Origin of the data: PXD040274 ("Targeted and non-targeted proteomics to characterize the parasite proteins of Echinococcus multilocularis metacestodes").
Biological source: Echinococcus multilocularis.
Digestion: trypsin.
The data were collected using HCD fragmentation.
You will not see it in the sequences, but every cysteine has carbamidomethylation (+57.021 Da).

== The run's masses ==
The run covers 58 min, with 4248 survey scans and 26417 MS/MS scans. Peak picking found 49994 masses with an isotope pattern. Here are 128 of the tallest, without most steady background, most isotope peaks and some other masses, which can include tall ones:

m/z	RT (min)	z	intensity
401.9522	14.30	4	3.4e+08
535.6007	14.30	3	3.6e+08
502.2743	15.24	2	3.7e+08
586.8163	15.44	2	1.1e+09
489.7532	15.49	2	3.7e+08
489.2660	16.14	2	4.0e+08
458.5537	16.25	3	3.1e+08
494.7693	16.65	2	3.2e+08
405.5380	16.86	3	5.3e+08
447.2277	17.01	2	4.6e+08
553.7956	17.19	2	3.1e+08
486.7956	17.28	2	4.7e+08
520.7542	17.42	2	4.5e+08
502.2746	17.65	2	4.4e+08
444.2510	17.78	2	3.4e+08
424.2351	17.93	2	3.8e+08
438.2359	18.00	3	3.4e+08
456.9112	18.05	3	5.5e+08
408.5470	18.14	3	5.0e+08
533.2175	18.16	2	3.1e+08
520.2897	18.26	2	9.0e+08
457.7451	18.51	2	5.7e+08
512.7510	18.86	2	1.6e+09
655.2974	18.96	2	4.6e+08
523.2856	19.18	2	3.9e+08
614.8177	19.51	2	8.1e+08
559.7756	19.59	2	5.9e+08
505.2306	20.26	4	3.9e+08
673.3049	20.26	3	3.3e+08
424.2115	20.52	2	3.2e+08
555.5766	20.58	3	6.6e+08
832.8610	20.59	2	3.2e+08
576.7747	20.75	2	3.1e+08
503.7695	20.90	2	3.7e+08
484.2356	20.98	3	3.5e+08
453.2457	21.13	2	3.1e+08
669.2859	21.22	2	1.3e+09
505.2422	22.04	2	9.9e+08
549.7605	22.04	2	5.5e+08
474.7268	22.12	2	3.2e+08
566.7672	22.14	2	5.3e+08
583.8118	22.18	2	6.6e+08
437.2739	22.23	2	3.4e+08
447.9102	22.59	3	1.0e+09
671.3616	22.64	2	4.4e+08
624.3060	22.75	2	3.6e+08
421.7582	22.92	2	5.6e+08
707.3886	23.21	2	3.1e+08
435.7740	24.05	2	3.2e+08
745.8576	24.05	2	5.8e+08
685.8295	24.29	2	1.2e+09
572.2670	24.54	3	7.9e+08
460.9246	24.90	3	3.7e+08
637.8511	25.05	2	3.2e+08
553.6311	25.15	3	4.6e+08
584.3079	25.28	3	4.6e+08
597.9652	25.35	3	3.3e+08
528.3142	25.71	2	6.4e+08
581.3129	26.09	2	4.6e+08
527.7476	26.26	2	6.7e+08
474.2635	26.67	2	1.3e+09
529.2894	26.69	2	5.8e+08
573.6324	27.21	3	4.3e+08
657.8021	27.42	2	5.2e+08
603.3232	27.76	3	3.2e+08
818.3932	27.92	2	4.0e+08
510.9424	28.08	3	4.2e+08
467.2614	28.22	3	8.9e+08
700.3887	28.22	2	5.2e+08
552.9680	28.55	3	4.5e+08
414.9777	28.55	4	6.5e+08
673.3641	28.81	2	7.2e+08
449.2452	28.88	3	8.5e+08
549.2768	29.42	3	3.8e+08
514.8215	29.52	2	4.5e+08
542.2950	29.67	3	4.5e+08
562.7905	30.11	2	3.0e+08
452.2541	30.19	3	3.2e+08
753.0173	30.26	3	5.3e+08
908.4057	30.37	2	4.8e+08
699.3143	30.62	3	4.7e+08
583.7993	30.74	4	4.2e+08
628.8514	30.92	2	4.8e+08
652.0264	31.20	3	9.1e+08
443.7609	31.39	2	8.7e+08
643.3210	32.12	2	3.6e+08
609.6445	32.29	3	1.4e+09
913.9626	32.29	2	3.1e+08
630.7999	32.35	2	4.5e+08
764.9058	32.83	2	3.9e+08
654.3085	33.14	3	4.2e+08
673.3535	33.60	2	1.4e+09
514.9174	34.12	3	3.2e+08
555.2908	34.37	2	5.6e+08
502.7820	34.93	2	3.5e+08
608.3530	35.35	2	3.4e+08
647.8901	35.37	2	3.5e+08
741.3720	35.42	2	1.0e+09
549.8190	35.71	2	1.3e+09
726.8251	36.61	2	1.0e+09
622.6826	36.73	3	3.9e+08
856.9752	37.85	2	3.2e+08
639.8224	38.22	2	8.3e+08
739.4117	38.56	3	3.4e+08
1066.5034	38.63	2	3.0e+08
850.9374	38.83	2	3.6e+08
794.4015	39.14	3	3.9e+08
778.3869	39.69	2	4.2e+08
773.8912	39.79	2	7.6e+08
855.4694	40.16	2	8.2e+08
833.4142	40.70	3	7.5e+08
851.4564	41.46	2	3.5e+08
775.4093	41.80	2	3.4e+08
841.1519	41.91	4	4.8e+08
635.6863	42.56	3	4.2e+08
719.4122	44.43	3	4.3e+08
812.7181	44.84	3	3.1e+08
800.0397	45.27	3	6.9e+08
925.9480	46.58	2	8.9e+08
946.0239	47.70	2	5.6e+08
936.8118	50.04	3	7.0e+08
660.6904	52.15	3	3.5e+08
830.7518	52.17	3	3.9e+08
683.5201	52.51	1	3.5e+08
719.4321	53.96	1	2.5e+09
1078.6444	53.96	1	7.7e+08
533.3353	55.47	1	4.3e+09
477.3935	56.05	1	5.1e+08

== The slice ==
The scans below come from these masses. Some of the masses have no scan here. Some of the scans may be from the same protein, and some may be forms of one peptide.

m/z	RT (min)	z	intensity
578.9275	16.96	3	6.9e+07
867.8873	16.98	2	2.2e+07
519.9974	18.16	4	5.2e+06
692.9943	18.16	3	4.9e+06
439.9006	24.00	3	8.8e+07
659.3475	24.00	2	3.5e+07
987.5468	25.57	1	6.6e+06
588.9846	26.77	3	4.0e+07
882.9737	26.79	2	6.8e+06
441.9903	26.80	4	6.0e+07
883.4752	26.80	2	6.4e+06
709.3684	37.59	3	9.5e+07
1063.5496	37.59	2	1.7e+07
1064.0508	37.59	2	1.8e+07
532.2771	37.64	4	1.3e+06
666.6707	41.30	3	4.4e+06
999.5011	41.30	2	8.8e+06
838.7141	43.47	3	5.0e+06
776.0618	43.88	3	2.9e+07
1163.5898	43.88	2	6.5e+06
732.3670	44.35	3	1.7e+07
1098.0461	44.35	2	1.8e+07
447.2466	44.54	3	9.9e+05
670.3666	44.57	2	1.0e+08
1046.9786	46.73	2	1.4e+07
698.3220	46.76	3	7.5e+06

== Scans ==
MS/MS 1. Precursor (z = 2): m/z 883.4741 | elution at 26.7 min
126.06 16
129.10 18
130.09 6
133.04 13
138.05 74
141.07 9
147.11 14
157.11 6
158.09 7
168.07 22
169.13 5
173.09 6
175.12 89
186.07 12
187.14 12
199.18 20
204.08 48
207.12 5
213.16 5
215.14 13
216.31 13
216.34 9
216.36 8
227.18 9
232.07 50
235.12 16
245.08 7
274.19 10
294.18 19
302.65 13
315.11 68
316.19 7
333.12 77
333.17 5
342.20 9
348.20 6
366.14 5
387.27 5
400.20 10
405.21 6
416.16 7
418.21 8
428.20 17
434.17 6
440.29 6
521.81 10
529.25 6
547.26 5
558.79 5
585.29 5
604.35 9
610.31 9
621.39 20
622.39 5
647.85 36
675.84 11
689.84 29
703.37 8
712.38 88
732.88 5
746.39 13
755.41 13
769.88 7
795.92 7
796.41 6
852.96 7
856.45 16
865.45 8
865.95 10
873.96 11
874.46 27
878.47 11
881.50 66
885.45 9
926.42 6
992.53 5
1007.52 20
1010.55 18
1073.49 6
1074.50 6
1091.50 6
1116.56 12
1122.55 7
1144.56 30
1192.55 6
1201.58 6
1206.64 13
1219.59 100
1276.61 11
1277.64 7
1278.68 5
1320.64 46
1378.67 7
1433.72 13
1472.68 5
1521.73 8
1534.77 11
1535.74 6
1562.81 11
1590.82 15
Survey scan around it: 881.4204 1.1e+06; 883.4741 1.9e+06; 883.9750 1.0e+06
Peptide: LLDEAGREPYPHLVR selected as M+1 (firm)
Identified fragments: 175.12 = y1+ | 274.19 = y2+ | 387.27 = y3+ | 621.39 = y5+ | 881.50 = y7+ | 1010.55 = y8+ | 647.85 = y11++ | 712.38 = y12++ | 769.88 = y13++ | 227.18 = b2+ | 342.20 = b3+ | 755.41 = b7+ | 1144.56 = b10+ | 1378.67 = b12+ | 689.84 = b12++ | 746.39 = b13++ | 1590.82 = b14+ | 795.92 = b14++ | 157.11 = y1-H2O+ | 158.09 = y1-NH3+ | 604.35 = y5-NH3+ | 992.53 = y8-H2O+ | 1206.64 = y10-NH3+ | 703.37 = y12-H2O++ | 1521.73 = y13-NH3+ | 199.18 = a2+ | 1116.56 = a10+ | 873.96 = precursor-H2O++ | 874.46 = precursor-NH3++ | 348.20 = int PHL

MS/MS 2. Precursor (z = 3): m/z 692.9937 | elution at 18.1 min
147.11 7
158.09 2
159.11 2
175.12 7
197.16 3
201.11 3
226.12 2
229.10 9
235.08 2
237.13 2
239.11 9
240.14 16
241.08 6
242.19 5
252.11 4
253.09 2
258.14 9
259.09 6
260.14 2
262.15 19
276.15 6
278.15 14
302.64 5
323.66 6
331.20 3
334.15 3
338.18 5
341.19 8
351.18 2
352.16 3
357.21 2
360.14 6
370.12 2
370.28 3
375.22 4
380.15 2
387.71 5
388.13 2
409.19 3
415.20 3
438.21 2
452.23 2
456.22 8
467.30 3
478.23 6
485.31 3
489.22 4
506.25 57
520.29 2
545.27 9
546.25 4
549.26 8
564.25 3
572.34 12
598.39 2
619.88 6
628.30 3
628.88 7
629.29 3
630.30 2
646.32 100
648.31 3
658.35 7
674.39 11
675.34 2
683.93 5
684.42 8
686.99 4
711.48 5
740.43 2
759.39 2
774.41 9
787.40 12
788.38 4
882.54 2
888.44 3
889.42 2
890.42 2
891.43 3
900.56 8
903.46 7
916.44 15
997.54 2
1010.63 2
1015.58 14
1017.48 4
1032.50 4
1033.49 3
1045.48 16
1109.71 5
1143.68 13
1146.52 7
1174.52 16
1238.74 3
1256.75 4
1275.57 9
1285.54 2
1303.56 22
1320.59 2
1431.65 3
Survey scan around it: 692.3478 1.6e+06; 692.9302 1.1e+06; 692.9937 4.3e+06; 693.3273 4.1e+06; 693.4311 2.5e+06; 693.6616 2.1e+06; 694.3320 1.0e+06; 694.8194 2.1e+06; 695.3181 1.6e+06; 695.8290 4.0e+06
Peptide: VSRSDLEEEEEKPASESR (firm)
Identified fragments: 175.12 = y1+ | 262.15 = y2+ | 478.23 = y4+ | 549.26 = y5+ | 646.32 = y6+ | 323.66 = y6++ | 774.41 = y7+ | 387.71 = y7++ | 903.46 = y8+ | 452.23 = y8++ | 1032.50 = y9+ | 545.27 = b5+ | 658.35 = b6+ | 787.40 = b7+ | 916.44 = b8+ | 1045.48 = b9+ | 1174.52 = b10+ | 1303.56 = b11+ | 158.09 = y1-NH3+ | 628.30 = y6-H2O+ | 629.29 = y6-NH3+ | 159.11 = a2+ | 888.44 = a8+ | 1017.48 = a9+ | 1146.52 = a10+ | 1275.57 = a11+ | 686.99 = precursor-H2O+++ | 240.14 = int EK-H2O | 241.08 = int EE-H2O | 258.14 = int EK | 259.09 = int EE | 370.12 = int EEE-H2O | 388.13 = int EEE

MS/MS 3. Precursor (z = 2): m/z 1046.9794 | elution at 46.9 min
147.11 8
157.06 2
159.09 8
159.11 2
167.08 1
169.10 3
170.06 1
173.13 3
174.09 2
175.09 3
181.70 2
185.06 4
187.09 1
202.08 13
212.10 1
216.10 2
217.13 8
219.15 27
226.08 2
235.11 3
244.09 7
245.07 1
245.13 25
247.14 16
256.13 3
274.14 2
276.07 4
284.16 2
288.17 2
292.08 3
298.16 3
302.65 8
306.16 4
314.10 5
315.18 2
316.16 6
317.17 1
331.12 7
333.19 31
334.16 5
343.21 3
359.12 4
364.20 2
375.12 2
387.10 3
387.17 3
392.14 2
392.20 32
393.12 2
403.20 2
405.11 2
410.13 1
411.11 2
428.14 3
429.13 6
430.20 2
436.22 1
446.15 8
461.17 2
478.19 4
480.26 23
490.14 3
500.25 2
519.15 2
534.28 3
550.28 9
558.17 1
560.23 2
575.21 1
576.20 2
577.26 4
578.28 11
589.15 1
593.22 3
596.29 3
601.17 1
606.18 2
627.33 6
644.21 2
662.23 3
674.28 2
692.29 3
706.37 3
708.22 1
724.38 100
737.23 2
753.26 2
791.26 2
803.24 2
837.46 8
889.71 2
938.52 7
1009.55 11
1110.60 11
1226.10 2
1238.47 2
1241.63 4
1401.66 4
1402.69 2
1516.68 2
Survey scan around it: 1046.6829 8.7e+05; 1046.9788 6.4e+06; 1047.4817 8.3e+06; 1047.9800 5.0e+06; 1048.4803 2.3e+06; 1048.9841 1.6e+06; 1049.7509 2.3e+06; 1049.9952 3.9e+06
Peptide: VFSNEDCMTATIPFFWK (firm)
Identified fragments: 147.11 = y1+ | 333.19 = y2+ | 480.26 = y3+ | 627.33 = y4+ | 724.38 = y5+ | 837.46 = y6+ | 938.52 = y7+ | 1009.55 = y8+ | 1110.60 = y9+ | 1241.63 = y10+ | 1401.66 = y11+ | 1516.68 = y12+ | 247.14 = b2+ | 577.26 = b5+ | 692.29 = b6+ | 315.18 = y2-H2O+ | 316.16 = b3-H2O+ | 430.20 = b4-H2O+ | 560.23 = b5-NH3+ | 674.28 = b6-H2O+ | 1238.47 = b11-H2O+ | 219.15 = a2+ | 174.09 = int SN-CO | 202.08 = int SN | 216.10 = int NE-CO | 217.13 = int PF-CO | 226.08 = int NE-H2O | 235.11 = int FS | 244.09 = int NE | 245.13 = int PF | 256.13 = int TAT-H2O | 274.14 = int TAT | 276.07 = int DC | 292.08 = int CM | 306.16 = int FW-CO | 331.12 = int SNE | 334.16 = int FW | 359.12 = int NED | 387.10 = int EDC-H2O | 392.20 = int PFF | 405.11 = int EDC | 446.15 = int SNED | 478.19 = int FSNE | 519.15 = int NEDC | 578.28 = int PFFW | 159.09 = imm. W

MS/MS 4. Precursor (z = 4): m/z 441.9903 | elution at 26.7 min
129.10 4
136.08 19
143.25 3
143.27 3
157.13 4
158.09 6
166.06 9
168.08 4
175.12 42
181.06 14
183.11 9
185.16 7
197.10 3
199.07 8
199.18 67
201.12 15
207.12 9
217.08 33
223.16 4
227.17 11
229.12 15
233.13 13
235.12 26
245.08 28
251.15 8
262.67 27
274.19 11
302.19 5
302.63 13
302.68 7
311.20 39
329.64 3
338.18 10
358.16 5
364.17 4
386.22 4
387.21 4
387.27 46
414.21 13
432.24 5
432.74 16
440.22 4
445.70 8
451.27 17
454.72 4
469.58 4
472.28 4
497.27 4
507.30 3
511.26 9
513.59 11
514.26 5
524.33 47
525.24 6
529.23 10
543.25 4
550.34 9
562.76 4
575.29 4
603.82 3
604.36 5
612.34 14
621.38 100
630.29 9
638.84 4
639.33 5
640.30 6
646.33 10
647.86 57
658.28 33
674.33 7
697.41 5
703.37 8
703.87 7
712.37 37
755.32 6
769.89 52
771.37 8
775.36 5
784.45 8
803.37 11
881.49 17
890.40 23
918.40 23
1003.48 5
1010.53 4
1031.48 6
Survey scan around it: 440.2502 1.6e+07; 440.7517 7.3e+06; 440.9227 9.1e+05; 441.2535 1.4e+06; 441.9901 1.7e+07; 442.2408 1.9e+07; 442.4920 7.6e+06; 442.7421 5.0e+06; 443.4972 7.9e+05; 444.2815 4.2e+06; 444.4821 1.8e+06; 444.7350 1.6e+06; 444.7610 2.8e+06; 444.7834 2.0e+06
Peptide: LLDEAGREPYPHLVR (firm)
Identified fragments: 175.12 = y1+ | 274.19 = y2+ | 387.27 = y3+ | 524.33 = y4+ | 262.67 = y4++ | 621.38 = y5+ | 311.20 = y5++ | 784.45 = y6+ | 881.49 = y7+ | 1010.53 = y8+ | 612.34 = y10++ | 647.86 = y11++ | 432.24 = y11+++ | 712.37 = y12++ | 769.89 = y13++ | 513.59 = y13+++ | 227.17 = b2+ | 158.09 = y1-NH3+ | 507.30 = y4-NH3+ | 604.36 = y5-NH3+ | 432.74 = y7-NH3++ | 497.27 = y8-NH3++ | 603.82 = y10-NH3++ | 638.84 = y11-H2O++ | 639.33 = y11-NH3++ | 703.37 = y12-H2O++ | 703.87 = y12-NH3++ | 199.18 = a2+ | 201.12 = int LD-CO | 207.12 = int PH-CO | 217.08 = int DE-CO | 223.16 = int HL-CO | 229.12 = int LD | 235.12 = int PH | 245.08 = int DE | 251.15 = int HL | 358.16 = int LDE | 414.21 = int EAGR | 136.08 = imm. Y

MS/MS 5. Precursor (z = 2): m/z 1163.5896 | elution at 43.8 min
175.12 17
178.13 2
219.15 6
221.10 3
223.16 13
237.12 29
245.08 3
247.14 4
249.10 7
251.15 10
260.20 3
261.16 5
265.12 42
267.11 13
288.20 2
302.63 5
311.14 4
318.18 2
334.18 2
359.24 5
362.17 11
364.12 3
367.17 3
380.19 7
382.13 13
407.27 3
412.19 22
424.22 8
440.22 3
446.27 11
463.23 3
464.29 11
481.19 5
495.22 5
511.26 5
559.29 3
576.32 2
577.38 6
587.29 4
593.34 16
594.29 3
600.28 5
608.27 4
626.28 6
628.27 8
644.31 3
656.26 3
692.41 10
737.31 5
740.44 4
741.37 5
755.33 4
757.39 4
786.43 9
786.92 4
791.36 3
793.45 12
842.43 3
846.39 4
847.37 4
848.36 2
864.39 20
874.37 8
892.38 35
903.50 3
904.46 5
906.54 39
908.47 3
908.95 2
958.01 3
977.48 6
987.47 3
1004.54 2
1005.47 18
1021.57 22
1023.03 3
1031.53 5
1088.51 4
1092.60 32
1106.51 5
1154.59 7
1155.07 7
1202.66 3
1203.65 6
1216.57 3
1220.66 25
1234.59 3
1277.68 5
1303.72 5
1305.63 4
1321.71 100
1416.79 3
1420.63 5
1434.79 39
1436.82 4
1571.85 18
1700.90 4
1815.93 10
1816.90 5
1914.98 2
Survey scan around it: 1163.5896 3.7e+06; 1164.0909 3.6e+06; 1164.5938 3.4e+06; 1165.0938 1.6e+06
Peptide: TYFVDEHITQADLTVFSALR (firm)
Identified fragments: 175.12 = y1+ | 288.20 = y2+ | 359.24 = y3+ | 446.27 = y4+ | 593.34 = y5+ | 692.41 = y6+ | 793.45 = y7+ | 906.54 = y8+ | 1021.57 = y9+ | 1092.60 = y10+ | 1220.66 = y11+ | 1321.71 = y12+ | 1434.79 = y13+ | 1571.85 = y14+ | 786.43 = y14++ | 1700.90 = y15+ | 1815.93 = y16+ | 908.47 = y16++ | 1914.98 = y17+ | 958.01 = y17++ | 1031.53 = y18++ | 265.12 = b2+ | 412.19 = b3+ | 511.26 = b4+ | 626.28 = b5+ | 755.33 = b6+ | 892.38 = b7+ | 1005.47 = b8+ | 1106.51 = b9+ | 1420.63 = b12+ | 576.32 = y5-NH3+ | 1004.54 = y9-NH3+ | 1202.66 = y11-H2O+ | 1203.65 = y11-NH3+ | 1416.79 = y13-H2O+ | 1023.03 = y18-NH3++ | 608.27 = b5-H2O+ | 737.31 = b6-H2O+ | 874.37 = b7-H2O+ | 987.47 = b8-H2O+ | 1088.51 = b9-H2O+ | 1216.57 = b10-H2O+ | 644.31 = b11-H2O++ | 237.12 = a2+ | 864.39 = a7+ | 977.48 = a8+ | 1154.59 = precursor-H2O++ | 1155.07 = precursor-NH3++ | 219.15 = int FV-CO | 223.16 = int HI-CO | 245.08 = int DE | 247.14 = int FV | 249.10 = int EH-H2O | 251.15 = int HI | 267.11 = int EH | 311.14 = int YF | 362.17 = int FVD | 364.12 = int DEH-H2O | 380.19 = int EHI | 382.13 = int DEH | 495.22 = int DEHI

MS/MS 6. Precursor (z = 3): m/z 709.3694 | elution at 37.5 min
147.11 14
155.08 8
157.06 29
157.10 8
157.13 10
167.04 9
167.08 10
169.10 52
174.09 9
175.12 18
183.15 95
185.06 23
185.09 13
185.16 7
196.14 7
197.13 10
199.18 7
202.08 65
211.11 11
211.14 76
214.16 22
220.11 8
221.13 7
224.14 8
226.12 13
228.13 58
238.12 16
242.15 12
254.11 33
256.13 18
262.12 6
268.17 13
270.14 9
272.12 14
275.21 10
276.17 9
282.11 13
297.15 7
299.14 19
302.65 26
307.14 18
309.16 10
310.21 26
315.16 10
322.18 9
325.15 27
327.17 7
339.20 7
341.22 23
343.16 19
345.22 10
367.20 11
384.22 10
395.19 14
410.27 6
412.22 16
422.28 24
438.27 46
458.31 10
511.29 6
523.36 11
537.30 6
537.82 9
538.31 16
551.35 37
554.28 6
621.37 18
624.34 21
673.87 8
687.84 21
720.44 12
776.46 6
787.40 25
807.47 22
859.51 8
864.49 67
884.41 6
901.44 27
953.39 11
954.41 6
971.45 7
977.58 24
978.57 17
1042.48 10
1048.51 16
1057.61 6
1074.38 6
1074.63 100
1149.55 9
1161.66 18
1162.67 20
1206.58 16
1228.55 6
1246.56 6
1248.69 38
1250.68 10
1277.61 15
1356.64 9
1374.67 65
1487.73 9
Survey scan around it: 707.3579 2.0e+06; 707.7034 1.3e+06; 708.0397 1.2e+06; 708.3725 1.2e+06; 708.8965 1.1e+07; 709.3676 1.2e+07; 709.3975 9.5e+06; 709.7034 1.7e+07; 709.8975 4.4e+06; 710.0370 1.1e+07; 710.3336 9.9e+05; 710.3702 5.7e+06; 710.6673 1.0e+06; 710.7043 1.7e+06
Peptide: SNPLVQLPAGTFNYSDFKK (firm)
Identified fragments: 147.11 = y1+ | 275.21 = y2+ | 422.28 = y3+ | 537.30 = y4+ | 624.34 = y5+ | 787.40 = y6+ | 901.44 = y7+ | 1048.51 = y8+ | 1149.55 = y9+ | 1206.58 = y10+ | 1277.61 = y11+ | 1374.67 = y12+ | 687.84 = y12++ | 202.08 = b2+ | 299.14 = b3+ | 412.22 = b4+ | 511.29 = b5+ | 884.41 = y7-NH3+ | 1356.64 = y12-H2O+ | 185.06 = b2-NH3+ | 282.11 = b3-NH3+ | 395.19 = b4-NH3+ | 174.09 = a2+ | 384.22 = a4+ | 226.12 = int PAG | 310.21 = int PLV | 327.17 = int PAGT | 339.20 = int QLP | 341.22 = int LVQ | 438.27 = int PLVQ | 551.35 = int PLVQL
Probable co-eluting peptide: APSSPLGSVYLGLR/2 at m/z 708.90, with 169.10 = b2+ | 175.12 = y1+ | 256.13 = b3+ | 343.16 = b4+ | 345.22 = y3+ | 458.31 = y4+ | 621.37 = y5+ | 720.44 = y6+ | 807.47 = y7+ | 864.49 = y8+ | 977.58 = y9+ | 1074.63 = y10+ | 1161.66 = y11+ | 1248.69 = y12+

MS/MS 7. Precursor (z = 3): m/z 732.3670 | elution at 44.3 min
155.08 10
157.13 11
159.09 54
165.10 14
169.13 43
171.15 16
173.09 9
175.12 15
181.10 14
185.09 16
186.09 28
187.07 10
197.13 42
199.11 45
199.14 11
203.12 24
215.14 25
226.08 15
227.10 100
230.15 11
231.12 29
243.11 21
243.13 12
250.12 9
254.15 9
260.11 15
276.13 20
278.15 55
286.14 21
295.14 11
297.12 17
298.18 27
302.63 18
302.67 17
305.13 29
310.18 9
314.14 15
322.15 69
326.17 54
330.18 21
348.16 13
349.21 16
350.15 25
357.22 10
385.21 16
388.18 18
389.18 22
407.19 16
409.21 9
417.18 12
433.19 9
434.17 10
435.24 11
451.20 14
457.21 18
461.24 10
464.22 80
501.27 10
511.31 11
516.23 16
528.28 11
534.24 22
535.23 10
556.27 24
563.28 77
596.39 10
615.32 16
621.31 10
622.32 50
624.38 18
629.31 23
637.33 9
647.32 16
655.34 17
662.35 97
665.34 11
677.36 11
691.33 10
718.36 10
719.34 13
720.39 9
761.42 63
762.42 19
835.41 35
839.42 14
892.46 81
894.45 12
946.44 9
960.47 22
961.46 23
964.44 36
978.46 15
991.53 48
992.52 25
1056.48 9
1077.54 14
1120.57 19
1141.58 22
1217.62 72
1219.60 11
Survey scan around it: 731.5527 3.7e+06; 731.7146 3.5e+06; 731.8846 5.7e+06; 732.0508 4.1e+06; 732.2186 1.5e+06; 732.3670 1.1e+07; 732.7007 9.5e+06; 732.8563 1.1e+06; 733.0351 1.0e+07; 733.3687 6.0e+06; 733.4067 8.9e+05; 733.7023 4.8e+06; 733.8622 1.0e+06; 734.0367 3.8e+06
Peptide: WYTTIANQPEVMVVVGEMK (firm)
Identified fragments: 278.15 = y2+ | 407.19 = y3+ | 464.22 = y4+ | 563.28 = y5+ | 662.35 = y6+ | 761.42 = y7+ | 892.46 = y8+ | 991.53 = y9+ | 1120.57 = y10+ | 1217.62 = y11+ | 350.15 = b2+ | 451.20 = b3+ | 978.46 = b8+ | 389.18 = y3-H2O+ | 433.19 = b3-H2O+ | 534.24 = b4-H2O+ | 647.32 = b5-H2O+ | 718.36 = b6-H2O+ | 322.15 = a2+ | 286.14 = int VGE | 314.14 = int ANQ | 326.17 = int PEV | 330.18 = int VMV | 385.21 = int VVGE | 417.18 = int VGEM | 457.21 = int PEVM | 655.34 = int PEVMVV | 159.09 = imm. W

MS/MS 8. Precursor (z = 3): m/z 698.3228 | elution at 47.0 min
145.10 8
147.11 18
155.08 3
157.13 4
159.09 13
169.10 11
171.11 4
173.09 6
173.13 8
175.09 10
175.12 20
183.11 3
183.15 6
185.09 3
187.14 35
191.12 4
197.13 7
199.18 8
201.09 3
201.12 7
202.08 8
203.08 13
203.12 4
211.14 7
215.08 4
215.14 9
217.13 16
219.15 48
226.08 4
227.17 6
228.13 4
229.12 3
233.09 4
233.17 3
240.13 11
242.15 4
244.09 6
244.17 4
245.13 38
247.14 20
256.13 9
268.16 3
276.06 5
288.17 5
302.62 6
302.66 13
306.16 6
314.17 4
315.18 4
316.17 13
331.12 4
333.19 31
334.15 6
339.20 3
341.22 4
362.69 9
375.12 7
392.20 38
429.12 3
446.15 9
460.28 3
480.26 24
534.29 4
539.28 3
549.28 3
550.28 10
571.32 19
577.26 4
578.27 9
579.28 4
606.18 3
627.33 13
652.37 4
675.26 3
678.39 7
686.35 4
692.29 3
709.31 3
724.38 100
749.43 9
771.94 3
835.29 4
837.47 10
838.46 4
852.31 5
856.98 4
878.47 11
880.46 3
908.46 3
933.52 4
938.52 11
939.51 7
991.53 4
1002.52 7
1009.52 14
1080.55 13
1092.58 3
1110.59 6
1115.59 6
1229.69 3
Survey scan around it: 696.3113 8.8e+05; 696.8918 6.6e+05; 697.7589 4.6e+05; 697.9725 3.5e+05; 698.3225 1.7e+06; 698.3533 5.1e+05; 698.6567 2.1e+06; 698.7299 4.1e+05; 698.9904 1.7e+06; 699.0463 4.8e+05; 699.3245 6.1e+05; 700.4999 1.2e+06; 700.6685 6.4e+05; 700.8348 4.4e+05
The same neutral mass as scan 3, in a different charge state and at about the same time. The peaks in common include that scan's y1+, y2+, y3+, y4+, y5+, y6+, y7+ and y9+.
Peptide: VFSNEDCMTATIPFFWK (firm)
Identified fragments: 147.11 = y1+ | 333.19 = y2+ | 480.26 = y3+ | 627.33 = y4+ | 314.17 = y4++ | 724.38 = y5+ | 362.69 = y5++ | 837.47 = y6+ | 938.52 = y7+ | 1110.59 = y9+ | 247.14 = b2+ | 577.26 = b5+ | 692.29 = b6+ | 852.31 = b7+ | 315.18 = y2-H2O+ | 991.53 = y8-H2O+ | 1092.58 = y9-H2O+ | 316.17 = b3-H2O+ | 675.26 = b6-NH3+ | 835.29 = b7-NH3+ | 219.15 = a2+ | 331.12 = int SNE | 392.20 = int PFF | 446.15 = int SNED | 159.09 = imm. W

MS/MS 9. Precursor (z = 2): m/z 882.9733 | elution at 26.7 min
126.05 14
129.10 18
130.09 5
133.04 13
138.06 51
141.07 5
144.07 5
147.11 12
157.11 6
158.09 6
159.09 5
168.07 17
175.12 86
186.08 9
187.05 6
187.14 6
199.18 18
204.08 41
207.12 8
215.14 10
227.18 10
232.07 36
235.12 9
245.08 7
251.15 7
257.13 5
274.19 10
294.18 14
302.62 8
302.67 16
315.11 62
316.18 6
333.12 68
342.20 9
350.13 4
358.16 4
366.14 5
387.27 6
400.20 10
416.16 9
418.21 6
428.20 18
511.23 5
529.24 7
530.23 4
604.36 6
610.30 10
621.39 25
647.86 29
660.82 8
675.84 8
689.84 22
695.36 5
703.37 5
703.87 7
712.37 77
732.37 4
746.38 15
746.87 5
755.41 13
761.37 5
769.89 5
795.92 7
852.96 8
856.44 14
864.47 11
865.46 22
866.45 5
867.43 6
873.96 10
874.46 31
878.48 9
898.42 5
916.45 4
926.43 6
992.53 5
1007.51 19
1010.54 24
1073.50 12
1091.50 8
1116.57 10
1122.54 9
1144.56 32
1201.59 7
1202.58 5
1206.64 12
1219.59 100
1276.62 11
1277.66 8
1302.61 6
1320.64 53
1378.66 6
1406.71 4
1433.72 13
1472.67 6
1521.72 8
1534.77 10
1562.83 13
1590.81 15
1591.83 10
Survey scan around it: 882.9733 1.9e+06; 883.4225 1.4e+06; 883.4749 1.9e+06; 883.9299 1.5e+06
Same neutral mass as scan 4, at another charge and at about the same time. The peaks in common include that scan's y1+, y2+, y3+, y5+, y8+, y11++, y12++ and y13++.
Peptide: LLDEAGREPYPHLVR (firm)
Identified fragments: 175.12 = y1+ | 274.19 = y2+ | 387.27 = y3+ | 621.39 = y5+ | 1010.54 = y8+ | 647.86 = y11++ | 712.37 = y12++ | 769.89 = y13++ | 227.18 = b2+ | 342.20 = b3+ | 755.41 = b7+ | 1144.56 = b10+ | 689.84 = b12++ | 746.38 = b13++ | 795.92 = b14++ | 157.11 = y1-H2O+ | 158.09 = y1-NH3+ | 604.36 = y5-NH3+ | 864.47 = y7-NH3+ | 992.53 = y8-H2O+ | 1206.64 = y10-NH3+ | 1406.71 = y12-NH3+ | 703.37 = y12-H2O++ | 703.87 = y12-NH3++ | 1521.72 = y13-NH3+ | 761.37 = y13-NH3++ | 867.43 = b8-NH3+ | 199.18 = a2+ | 1116.57 = a10+ | 873.96 = precursor-H2O++ | 874.46 = precursor-NH3++ | 358.16 = int LDE
Probable co-eluting peptide: CATITPDEARVEEFK/2 at m/z 883.42, with 147.11 = y1+ | 232.07 = b2+ | 294.18 = y2+ | 333.12 = b3+ | 878.48 = y7+ | 1007.51 = y8+ | 1122.54 = y9+ | 1219.59 = y10+ | 1320.64 = y11+ | 1433.72 = y12+ | 1472.67 = b13+ | 1534.77 = y13+

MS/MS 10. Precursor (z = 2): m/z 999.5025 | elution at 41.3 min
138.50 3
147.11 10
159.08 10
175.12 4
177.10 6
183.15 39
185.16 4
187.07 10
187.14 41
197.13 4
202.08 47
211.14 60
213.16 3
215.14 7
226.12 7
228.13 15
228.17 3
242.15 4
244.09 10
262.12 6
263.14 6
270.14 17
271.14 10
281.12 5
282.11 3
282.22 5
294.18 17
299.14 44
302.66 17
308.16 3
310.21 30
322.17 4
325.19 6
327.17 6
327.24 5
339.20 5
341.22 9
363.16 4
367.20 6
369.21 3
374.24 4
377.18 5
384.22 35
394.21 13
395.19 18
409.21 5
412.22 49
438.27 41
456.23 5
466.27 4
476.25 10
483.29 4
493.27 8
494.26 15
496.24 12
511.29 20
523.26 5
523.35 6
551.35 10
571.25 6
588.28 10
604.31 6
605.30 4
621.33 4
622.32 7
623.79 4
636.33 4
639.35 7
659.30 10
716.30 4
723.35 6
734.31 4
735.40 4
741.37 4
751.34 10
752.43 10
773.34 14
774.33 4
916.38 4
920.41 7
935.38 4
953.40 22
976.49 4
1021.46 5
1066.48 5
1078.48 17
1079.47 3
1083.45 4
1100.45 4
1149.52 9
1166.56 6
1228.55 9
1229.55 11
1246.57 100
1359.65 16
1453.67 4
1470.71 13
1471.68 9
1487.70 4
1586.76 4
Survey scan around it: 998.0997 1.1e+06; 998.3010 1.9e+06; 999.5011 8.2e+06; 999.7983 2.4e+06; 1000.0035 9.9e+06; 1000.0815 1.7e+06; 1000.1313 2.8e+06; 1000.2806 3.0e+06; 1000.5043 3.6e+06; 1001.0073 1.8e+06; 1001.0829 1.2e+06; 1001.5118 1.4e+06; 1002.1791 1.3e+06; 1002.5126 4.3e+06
Relative to scan 6, this peptide measures about 128.10 Da lighter. Recurring here: that scan's b2+, b3+, b4+, b5+ and y1+. Moved by the same mass: that scan's y3+ to 294.18 (y2+ here), y4+ to 409.21 (y3+ here), y5+ to 496.24 (y4+ here), y6+ to 659.30 (y5+ here), y7+ to 773.34 (y6+ here).
Peptide: SNPLVQLPAGTFNYSDFK (firm)
Identified fragments: 147.11 = y1+ | 294.18 = y2+ | 409.21 = y3+ | 496.24 = y4+ | 659.30 = y5+ | 773.34 = y6+ | 920.41 = y7+ | 1021.46 = y8+ | 1078.48 = y9+ | 1149.52 = y10+ | 1246.57 = y11+ | 623.79 = y11++ | 1359.65 = y12+ | 1487.70 = y13+ | 1586.76 = y14+ | 202.08 = b2+ | 299.14 = b3+ | 412.22 = b4+ | 511.29 = b5+ | 639.35 = b6+ | 752.43 = b7+ | 1228.55 = y11-H2O+ | 1229.55 = y11-NH3+ | 1470.71 = y13-NH3+ | 281.12 = b3-H2O+ | 282.11 = b3-NH3+ | 394.21 = b4-H2O+ | 395.19 = b4-NH3+ | 493.27 = b5-H2O+ | 494.26 = b5-NH3+ | 621.33 = b6-H2O+ | 622.32 = b6-NH3+ | 735.40 = b7-NH3+ | 271.14 = a3+ | 384.22 = a4+ | 483.29 = a5+ | 159.08 = int GT | 183.15 = int PL-CO | 185.16 = int LV-CO | 211.14 = int PL | 213.16 = int LV | 226.12 = int PAG | 228.13 = int VQ | 242.15 = int QL | 262.12 = int FN | 310.21 = int PLV | 325.19 = int NPL | 327.17 = int PAGT | 339.20 = int QLP | 341.22 = int LVQ | 363.16 = int TFN | 377.18 = int AGTF | 438.27 = int PLVQ | 551.35 = int PLVQL | 588.28 = int PAGTFN

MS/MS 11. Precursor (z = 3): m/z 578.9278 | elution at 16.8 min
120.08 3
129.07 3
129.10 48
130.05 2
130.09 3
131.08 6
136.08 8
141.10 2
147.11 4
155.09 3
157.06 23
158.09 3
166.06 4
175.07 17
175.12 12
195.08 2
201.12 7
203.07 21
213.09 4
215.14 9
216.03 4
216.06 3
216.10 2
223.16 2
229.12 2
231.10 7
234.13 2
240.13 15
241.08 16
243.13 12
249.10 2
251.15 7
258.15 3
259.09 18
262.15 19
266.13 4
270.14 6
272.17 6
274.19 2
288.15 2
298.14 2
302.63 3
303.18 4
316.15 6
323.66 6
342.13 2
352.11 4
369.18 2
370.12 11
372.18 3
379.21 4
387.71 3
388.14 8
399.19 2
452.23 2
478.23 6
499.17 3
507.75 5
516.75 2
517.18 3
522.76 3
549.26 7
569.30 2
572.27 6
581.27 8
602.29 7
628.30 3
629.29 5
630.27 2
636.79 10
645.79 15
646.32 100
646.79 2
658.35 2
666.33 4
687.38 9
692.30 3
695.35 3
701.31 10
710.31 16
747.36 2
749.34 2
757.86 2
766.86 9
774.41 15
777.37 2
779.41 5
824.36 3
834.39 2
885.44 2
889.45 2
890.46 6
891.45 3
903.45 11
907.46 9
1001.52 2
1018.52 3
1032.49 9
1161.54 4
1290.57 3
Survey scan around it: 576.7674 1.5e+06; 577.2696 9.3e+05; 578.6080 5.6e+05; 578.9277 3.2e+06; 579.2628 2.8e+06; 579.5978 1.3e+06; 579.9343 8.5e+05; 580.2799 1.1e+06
Compared with scan 2, the neutral mass is about 342.20 Da lighter. Shared peaks include that scan's y5+, y6+, y6++, y7+, y7++, y8+, y8++ and y9+. Shifted by that mass: scan 2's b5+ to 203.07 (b2+ here), b6+ to 316.15 (b3+ here).
Peptide: SDLEEEEEKPASESR (firm)
Identified fragments: 175.12 = y1+ | 262.15 = y2+ | 478.23 = y4+ | 549.26 = y5+ | 646.32 = y6+ | 323.66 = y6++ | 774.41 = y7+ | 387.71 = y7++ | 903.45 = y8+ | 452.23 = y8++ | 1032.49 = y9+ | 516.75 = y9++ | 1161.54 = y10+ | 581.27 = y10++ | 645.79 = y11++ | 710.31 = y12++ | 766.86 = y13++ | 824.36 = y14++ | 203.07 = b2+ | 316.15 = b3+ | 158.09 = y1-NH3+ | 628.30 = y6-H2O+ | 885.44 = y8-H2O+ | 507.75 = y9-H2O++ | 572.27 = y10-H2O++ | 636.79 = y11-H2O++ | 701.31 = y12-H2O++ | 298.14 = b3-H2O+ | 175.07 = a2+ | 288.15 = a3+ | 201.12 = int DL-CO | 215.14 = int LE-CO | 229.12 = int DL | 231.10 = int EE-CO | 240.13 = int EK-H2O | 241.08 = int EE-H2O | 243.13 = int LE | 258.15 = int EK | 259.09 = int EE | 370.12 = int EEE-H2O | 372.18 = int LEE | 388.14 = int EEE | 517.18 = int EEEE

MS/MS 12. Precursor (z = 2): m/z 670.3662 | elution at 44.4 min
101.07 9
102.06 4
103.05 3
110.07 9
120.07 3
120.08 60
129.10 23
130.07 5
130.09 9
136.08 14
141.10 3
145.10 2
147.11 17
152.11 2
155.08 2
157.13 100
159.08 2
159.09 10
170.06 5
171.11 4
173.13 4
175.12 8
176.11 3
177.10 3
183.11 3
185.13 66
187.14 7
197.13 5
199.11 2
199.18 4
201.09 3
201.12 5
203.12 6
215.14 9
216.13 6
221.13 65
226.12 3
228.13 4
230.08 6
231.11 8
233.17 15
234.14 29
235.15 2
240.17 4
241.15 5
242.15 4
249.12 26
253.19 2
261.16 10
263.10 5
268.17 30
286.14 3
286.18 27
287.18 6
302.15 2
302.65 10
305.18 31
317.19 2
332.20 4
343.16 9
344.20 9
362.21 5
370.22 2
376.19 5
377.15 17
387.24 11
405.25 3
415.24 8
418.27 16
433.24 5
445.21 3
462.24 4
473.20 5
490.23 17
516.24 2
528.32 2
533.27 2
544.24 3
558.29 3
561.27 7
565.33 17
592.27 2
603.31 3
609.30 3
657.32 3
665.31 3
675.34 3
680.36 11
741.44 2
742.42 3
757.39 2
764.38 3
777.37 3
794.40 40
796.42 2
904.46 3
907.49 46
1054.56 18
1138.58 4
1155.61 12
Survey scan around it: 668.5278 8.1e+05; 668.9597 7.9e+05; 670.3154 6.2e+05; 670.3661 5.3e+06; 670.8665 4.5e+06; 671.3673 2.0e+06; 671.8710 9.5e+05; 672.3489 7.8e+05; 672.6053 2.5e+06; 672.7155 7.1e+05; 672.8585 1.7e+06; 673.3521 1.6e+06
Peptide: ALTFLNDFLASK (firm)
Identified fragments: 147.11 = y1+ | 234.14 = y2+ | 305.18 = y3+ | 418.27 = y4+ | 565.33 = y5+ | 680.36 = y6+ | 794.40 = y7+ | 907.49 = y8+ | 1054.56 = y9+ | 1155.61 = y10+ | 185.13 = b2+ | 286.18 = b3+ | 433.24 = b4+ | 129.10 = y1-H2O+ | 130.09 = y1-NH3+ | 216.13 = y2-H2O+ | 777.37 = y7-NH3+ | 1138.58 = y10-NH3+ | 268.17 = b3-H2O+ | 415.24 = b4-H2O+ | 528.32 = b5-H2O+ | 757.39 = b7-H2O+ | 904.46 = b8-H2O+ | 157.13 = a2+ | 405.25 = a4+ | 159.08 = int AS | 187.14 = int LT-CO | 197.13 = int LT-H2O | 215.14 = int LT | 221.13 = int TF-CO | 228.13 = int LN | 230.08 = int ND | 231.11 = int TF-H2O | 233.17 = int FL-CO | 249.12 = int TF | 261.16 = int FL | 263.10 = int DF | 332.20 = int FLA | 343.16 = int LND | 344.20 = int LTF-H2O | 362.21 = int LTF | 376.19 = int DFL | 377.15 = int NDF | 490.23 = int FLND | 120.08 = imm. F | 235.15 = y2+ 13C

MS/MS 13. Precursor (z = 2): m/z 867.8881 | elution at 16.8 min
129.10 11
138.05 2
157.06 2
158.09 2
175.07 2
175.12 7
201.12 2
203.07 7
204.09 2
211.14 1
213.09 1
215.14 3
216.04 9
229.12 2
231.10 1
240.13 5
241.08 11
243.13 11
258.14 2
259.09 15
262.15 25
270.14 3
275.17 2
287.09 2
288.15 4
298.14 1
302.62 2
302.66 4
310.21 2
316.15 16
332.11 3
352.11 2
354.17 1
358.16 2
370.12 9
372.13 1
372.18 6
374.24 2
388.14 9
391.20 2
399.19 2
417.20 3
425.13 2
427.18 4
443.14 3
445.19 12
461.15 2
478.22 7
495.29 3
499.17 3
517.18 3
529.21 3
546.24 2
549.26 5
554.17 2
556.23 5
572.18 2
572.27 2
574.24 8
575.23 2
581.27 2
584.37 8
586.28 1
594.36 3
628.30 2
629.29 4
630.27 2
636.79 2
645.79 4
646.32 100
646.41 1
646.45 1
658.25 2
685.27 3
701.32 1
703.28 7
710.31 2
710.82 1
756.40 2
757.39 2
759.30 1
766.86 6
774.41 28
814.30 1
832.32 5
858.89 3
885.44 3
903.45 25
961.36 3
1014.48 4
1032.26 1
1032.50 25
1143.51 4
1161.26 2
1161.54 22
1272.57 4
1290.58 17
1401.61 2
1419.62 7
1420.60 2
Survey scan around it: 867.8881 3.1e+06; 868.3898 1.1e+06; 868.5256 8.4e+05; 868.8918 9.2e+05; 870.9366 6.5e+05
Same neutral mass as scan 11, in a different charge state and at about the same time. Shared peaks include that scan's y7+, y8+, y9+, y10+, y10++, y11++, y12++ and y13++.
Peptide: SDLEEEEEKPASESR (firm)
Identified fragments: 175.12 = y1+ | 262.15 = y2+ | 391.20 = y3+ | 478.22 = y4+ | 549.26 = y5+ | 646.32 = y6+ | 774.41 = y7+ | 903.45 = y8+ | 1032.50 = y9+ | 1161.54 = y10+ | 581.27 = y10++ | 1290.58 = y11+ | 645.79 = y11++ | 1419.62 = y12+ | 710.31 = y12++ | 766.86 = y13++ | 203.07 = b2+ | 316.15 = b3+ | 445.19 = b4+ | 574.24 = b5+ | 703.28 = b6+ | 832.32 = b7+ | 961.36 = b8+ | 158.09 = y1-NH3+ | 628.30 = y6-H2O+ | 756.40 = y7-H2O+ | 757.39 = y7-NH3+ | 885.44 = y8-H2O+ | 1014.48 = y9-H2O+ | 1143.51 = y10-H2O+ | 572.27 = y10-H2O++ | 1272.57 = y11-H2O+ | 636.79 = y11-H2O++ | 1401.61 = y12-H2O+ | 701.32 = y12-H2O++ | 298.14 = b3-H2O+ | 427.18 = b4-H2O+ | 556.23 = b5-H2O+ | 685.27 = b6-H2O+ | 175.07 = a2+ | 288.15 = a3+ | 417.20 = a4+ | 546.24 = a5+ | 858.89 = precursor-H2O++ | 201.12 = int DL-CO | 215.14 = int LE-CO | 229.12 = int DL | 231.10 = int EE-CO | 240.13 = int EK-H2O | 241.08 = int EE-H2O | 243.13 = int LE | 258.14 = int EK | 259.09 = int EE | 354.17 = int LEE-H2O | 358.16 = int DLE | 370.12 = int EEE-H2O | 372.18 = int LEE | 388.14 = int EEE | 517.18 = int EEEE

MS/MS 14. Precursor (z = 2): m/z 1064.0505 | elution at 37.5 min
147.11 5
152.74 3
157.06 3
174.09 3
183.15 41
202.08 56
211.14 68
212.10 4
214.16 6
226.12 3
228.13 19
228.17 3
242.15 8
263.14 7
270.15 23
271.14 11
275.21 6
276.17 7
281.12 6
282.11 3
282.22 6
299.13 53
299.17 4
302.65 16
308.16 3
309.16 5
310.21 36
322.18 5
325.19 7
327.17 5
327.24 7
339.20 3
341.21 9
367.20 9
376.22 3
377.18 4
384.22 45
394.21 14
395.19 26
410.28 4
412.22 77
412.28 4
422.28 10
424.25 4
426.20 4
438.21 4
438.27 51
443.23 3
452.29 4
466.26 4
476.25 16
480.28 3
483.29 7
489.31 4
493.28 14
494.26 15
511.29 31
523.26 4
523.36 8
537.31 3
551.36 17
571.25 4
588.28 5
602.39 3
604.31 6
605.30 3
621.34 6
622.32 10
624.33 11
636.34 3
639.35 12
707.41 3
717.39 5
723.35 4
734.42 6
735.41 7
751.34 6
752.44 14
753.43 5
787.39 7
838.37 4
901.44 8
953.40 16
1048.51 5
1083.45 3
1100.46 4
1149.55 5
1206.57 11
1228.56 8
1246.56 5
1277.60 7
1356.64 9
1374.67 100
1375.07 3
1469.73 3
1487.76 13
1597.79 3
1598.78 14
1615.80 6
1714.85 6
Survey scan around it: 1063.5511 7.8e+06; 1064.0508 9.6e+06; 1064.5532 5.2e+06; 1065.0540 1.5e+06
Peptide: SNPLVQLPAGTFNYSDFKK selected as M+1 (firm)
Identified fragments: 147.11 = y1+ | 275.21 = y2+ | 422.28 = y3+ | 537.31 = y4+ | 624.33 = y5+ | 787.39 = y6+ | 901.44 = y7+ | 1048.51 = y8+ | 1149.55 = y9+ | 1206.57 = y10+ | 1277.60 = y11+ | 1374.67 = y12+ | 1487.76 = y13+ | 1615.80 = y14+ | 1714.85 = y15+ | 202.08 = b2+ | 299.13 = b3+ | 412.22 = b4+ | 511.29 = b5+ | 639.35 = b6+ | 752.44 = b7+ | 1356.64 = y12-H2O+ | 1469.73 = y13-H2O+ | 1597.79 = y14-H2O+ | 1598.78 = y14-NH3+ | 281.12 = b3-H2O+ | 282.11 = b3-NH3+ | 394.21 = b4-H2O+ | 395.19 = b4-NH3+ | 493.28 = b5-H2O+ | 494.26 = b5-NH3+ | 621.34 = b6-H2O+ | 622.32 = b6-NH3+ | 734.42 = b7-H2O+ | 735.41 = b7-NH3+ | 174.09 = a2+ | 271.14 = a3+ | 384.22 = a4+ | 483.29 = a5+ | 183.15 = int PL-CO | 211.14 = int PL | 212.10 = int NP | 214.16 = int QL-CO | 226.12 = int PAG | 228.13 = int VQ | 242.15 = int QL | 276.17 = int FK | 310.21 = int PLV | 325.19 = int NPL | 327.17 = int PAGT | 339.20 = int QLP | 377.18 = int AGTF | 424.25 = int NPLV | 438.27 = int PLVQ | 551.36 = int PLVQL

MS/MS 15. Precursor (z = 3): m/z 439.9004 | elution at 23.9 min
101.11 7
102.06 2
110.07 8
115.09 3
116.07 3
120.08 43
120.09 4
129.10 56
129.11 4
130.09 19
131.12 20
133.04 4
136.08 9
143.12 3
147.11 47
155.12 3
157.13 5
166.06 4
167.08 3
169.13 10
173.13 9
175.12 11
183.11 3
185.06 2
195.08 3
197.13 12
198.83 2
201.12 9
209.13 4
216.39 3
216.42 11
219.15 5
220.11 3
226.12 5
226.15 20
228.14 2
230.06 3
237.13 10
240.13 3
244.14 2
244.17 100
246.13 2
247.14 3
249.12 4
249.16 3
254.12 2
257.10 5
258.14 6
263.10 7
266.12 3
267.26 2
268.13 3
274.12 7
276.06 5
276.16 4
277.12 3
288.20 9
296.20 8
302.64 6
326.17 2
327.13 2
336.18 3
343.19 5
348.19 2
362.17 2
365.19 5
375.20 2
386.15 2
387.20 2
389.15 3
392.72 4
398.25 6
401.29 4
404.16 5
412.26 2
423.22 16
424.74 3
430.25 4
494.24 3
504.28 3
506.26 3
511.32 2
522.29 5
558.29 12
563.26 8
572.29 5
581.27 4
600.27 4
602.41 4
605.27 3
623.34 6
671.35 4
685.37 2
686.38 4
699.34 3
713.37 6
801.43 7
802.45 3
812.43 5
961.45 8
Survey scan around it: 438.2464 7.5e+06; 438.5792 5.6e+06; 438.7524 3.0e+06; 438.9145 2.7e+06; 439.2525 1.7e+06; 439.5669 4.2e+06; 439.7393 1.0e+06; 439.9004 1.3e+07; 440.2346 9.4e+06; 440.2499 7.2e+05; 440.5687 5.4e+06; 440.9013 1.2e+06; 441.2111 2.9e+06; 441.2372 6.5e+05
Peptide: VHQESLTVFEK selected as M+1 (good)
Identified fragments: 147.11 = y1+ | 276.16 = y2+ | 423.22 = y3+ | 522.29 = y4+ | 623.34 = y5+ | 237.13 = b2+ | 365.19 = b3+ | 494.24 = b4+ | 581.27 = b5+ | 129.10 = y1-H2O+ | 130.09 = y1-NH3+ | 258.14 = y2-H2O+ | 504.28 = y4-H2O+ | 563.26 = b5-H2O+ | 101.11 = imm. K | 102.06 = imm. E | 110.07 = imm. H | 120.08 = imm. F
Probable co-eluting peptide: LCDKPVVFDPK/3 at m/z 439.90, with 244.17 = y2+ | 274.12 = b2+ | 389.15 = b3+ | 506.26 = y4+ | 713.37 = b6+ | 812.43 = b7+

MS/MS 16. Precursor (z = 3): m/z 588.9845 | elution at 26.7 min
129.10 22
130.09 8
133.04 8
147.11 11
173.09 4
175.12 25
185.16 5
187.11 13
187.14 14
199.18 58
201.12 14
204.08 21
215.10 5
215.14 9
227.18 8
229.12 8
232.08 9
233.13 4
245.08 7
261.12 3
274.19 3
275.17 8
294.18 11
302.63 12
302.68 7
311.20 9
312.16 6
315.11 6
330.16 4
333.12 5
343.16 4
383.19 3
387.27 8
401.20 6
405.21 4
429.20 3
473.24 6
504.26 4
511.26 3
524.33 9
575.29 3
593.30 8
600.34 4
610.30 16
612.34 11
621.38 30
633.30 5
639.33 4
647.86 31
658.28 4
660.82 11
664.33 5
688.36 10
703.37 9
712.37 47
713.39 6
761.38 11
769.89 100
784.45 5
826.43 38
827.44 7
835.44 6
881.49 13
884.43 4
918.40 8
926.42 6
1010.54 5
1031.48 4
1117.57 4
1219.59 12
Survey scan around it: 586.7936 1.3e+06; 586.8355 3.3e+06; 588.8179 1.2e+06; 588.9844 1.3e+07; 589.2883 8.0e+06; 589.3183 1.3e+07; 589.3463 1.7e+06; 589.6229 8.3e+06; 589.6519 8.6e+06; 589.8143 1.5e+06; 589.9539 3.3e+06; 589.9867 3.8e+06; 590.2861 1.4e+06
The same neutral mass as scan 9, in a different charge state and at about the same time. Recurring here: that scan's y1+, y2+, y3+, y5+, y8+, y11++, y12++ and y13++.
Peptide: LLDEAGREPYPHLVR (firm)
Identified fragments: 175.12 = y1+ | 274.19 = y2+ | 387.27 = y3+ | 524.33 = y4+ | 621.38 = y5+ | 311.20 = y5++ | 784.45 = y6+ | 881.49 = y7+ | 1010.54 = y8+ | 612.34 = y10++ | 647.86 = y11++ | 712.37 = y12++ | 769.89 = y13++ | 826.43 = y14++ | 227.18 = b2+ | 703.37 = y12-H2O++ | 761.38 = y13-NH3++ | 199.18 = a2+ | 201.12 = int LD-CO | 229.12 = int LD | 245.08 = int DE | 429.20 = int LDEA

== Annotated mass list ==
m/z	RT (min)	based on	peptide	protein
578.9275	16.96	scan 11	SDLEEEEEKPASESR	Eukaryotic translation elongation factor 1 (A0A087VYS3)
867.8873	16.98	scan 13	SDLEEEEEKPASESR	Eukaryotic translation elongation factor 1 (A0A087VYS3)
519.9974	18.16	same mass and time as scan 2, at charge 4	VSRSDLEEEEEKPASESR	Eukaryotic translation elongation factor 1 (A0A087VYS3)
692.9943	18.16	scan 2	VSRSDLEEEEEKPASESR	Eukaryotic translation elongation factor 1 (A0A087VYS3)
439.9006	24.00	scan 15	VHQESLTVFEK selected as M+1	Endophilin B1 (A0A068Y7A4)
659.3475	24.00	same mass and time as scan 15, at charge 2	VHQESLTVFEK selected as M+1	Endophilin B1 (A0A068Y7A4)
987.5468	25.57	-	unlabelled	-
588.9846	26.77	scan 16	LLDEAGREPYPHLVR	Eukaryotic translation elongation factor 1 (A0A087VYS3)
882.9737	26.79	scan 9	LLDEAGREPYPHLVR	Eukaryotic translation elongation factor 1 (A0A087VYS3)
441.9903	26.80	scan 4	LLDEAGREPYPHLVR	Eukaryotic translation elongation factor 1 (A0A087VYS3)
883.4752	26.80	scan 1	LLDEAGREPYPHLVR selected as M+1	Eukaryotic translation elongation factor 1 (A0A087VYS3)
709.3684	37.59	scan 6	SNPLVQLPAGTFNYSDFKK	Eukaryotic translation elongation factor 1 (A0A087VYS3)
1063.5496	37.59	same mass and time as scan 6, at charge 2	SNPLVQLPAGTFNYSDFKK	Eukaryotic translation elongation factor 1 (A0A087VYS3)
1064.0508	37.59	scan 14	SNPLVQLPAGTFNYSDFKK selected as M+1	Eukaryotic translation elongation factor 1 (A0A087VYS3)
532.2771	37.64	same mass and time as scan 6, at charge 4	SNPLVQLPAGTFNYSDFKK	Eukaryotic translation elongation factor 1 (A0A087VYS3)
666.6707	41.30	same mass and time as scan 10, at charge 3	SNPLVQLPAGTFNYSDFK	Eukaryotic translation elongation factor 1 (A0A087VYS3)
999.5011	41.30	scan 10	SNPLVQLPAGTFNYSDFK	Eukaryotic translation elongation factor 1 (A0A087VYS3)
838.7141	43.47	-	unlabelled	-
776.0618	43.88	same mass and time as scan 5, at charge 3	TYFVDEHITQADLTVFSALR	Eukaryotic translation elongation factor 1 (A0A087VYS3)
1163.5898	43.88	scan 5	TYFVDEHITQADLTVFSALR	Eukaryotic translation elongation factor 1 (A0A087VYS3)
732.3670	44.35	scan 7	WYTTIANQPEVMVVVGEMK	Eukaryotic translation elongation factor 1 (A0A087VYS3)
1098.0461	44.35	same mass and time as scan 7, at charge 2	WYTTIANQPEVMVVVGEMK	Eukaryotic translation elongation factor 1 (A0A087VYS3)
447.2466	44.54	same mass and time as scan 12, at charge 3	ALTFLNDFLASK	Eukaryotic translation elongation factor 1 (A0A087VYS3)
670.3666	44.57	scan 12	ALTFLNDFLASK	Eukaryotic translation elongation factor 1 (A0A087VYS3)
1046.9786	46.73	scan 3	VFSNEDCMTATIPFFWK	Eukaryotic translation elongation factor 1 (A0A087VYS3)
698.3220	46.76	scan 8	VFSNEDCMTATIPFFWK	Eukaryotic translation elongation factor 1 (A0A087VYS3)

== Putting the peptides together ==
- Scans 1, 2, 3, 4, 5, 6, 7, 8, 9, 10, 11, 12, 13, 14 and 16: 9 peptides of Eukaryotic translation elongation factor 1 (EmuJ_000113800, A0A087VYS3). These scans cover residues 132-163, 169-202 and 244-297 of its 420 residues.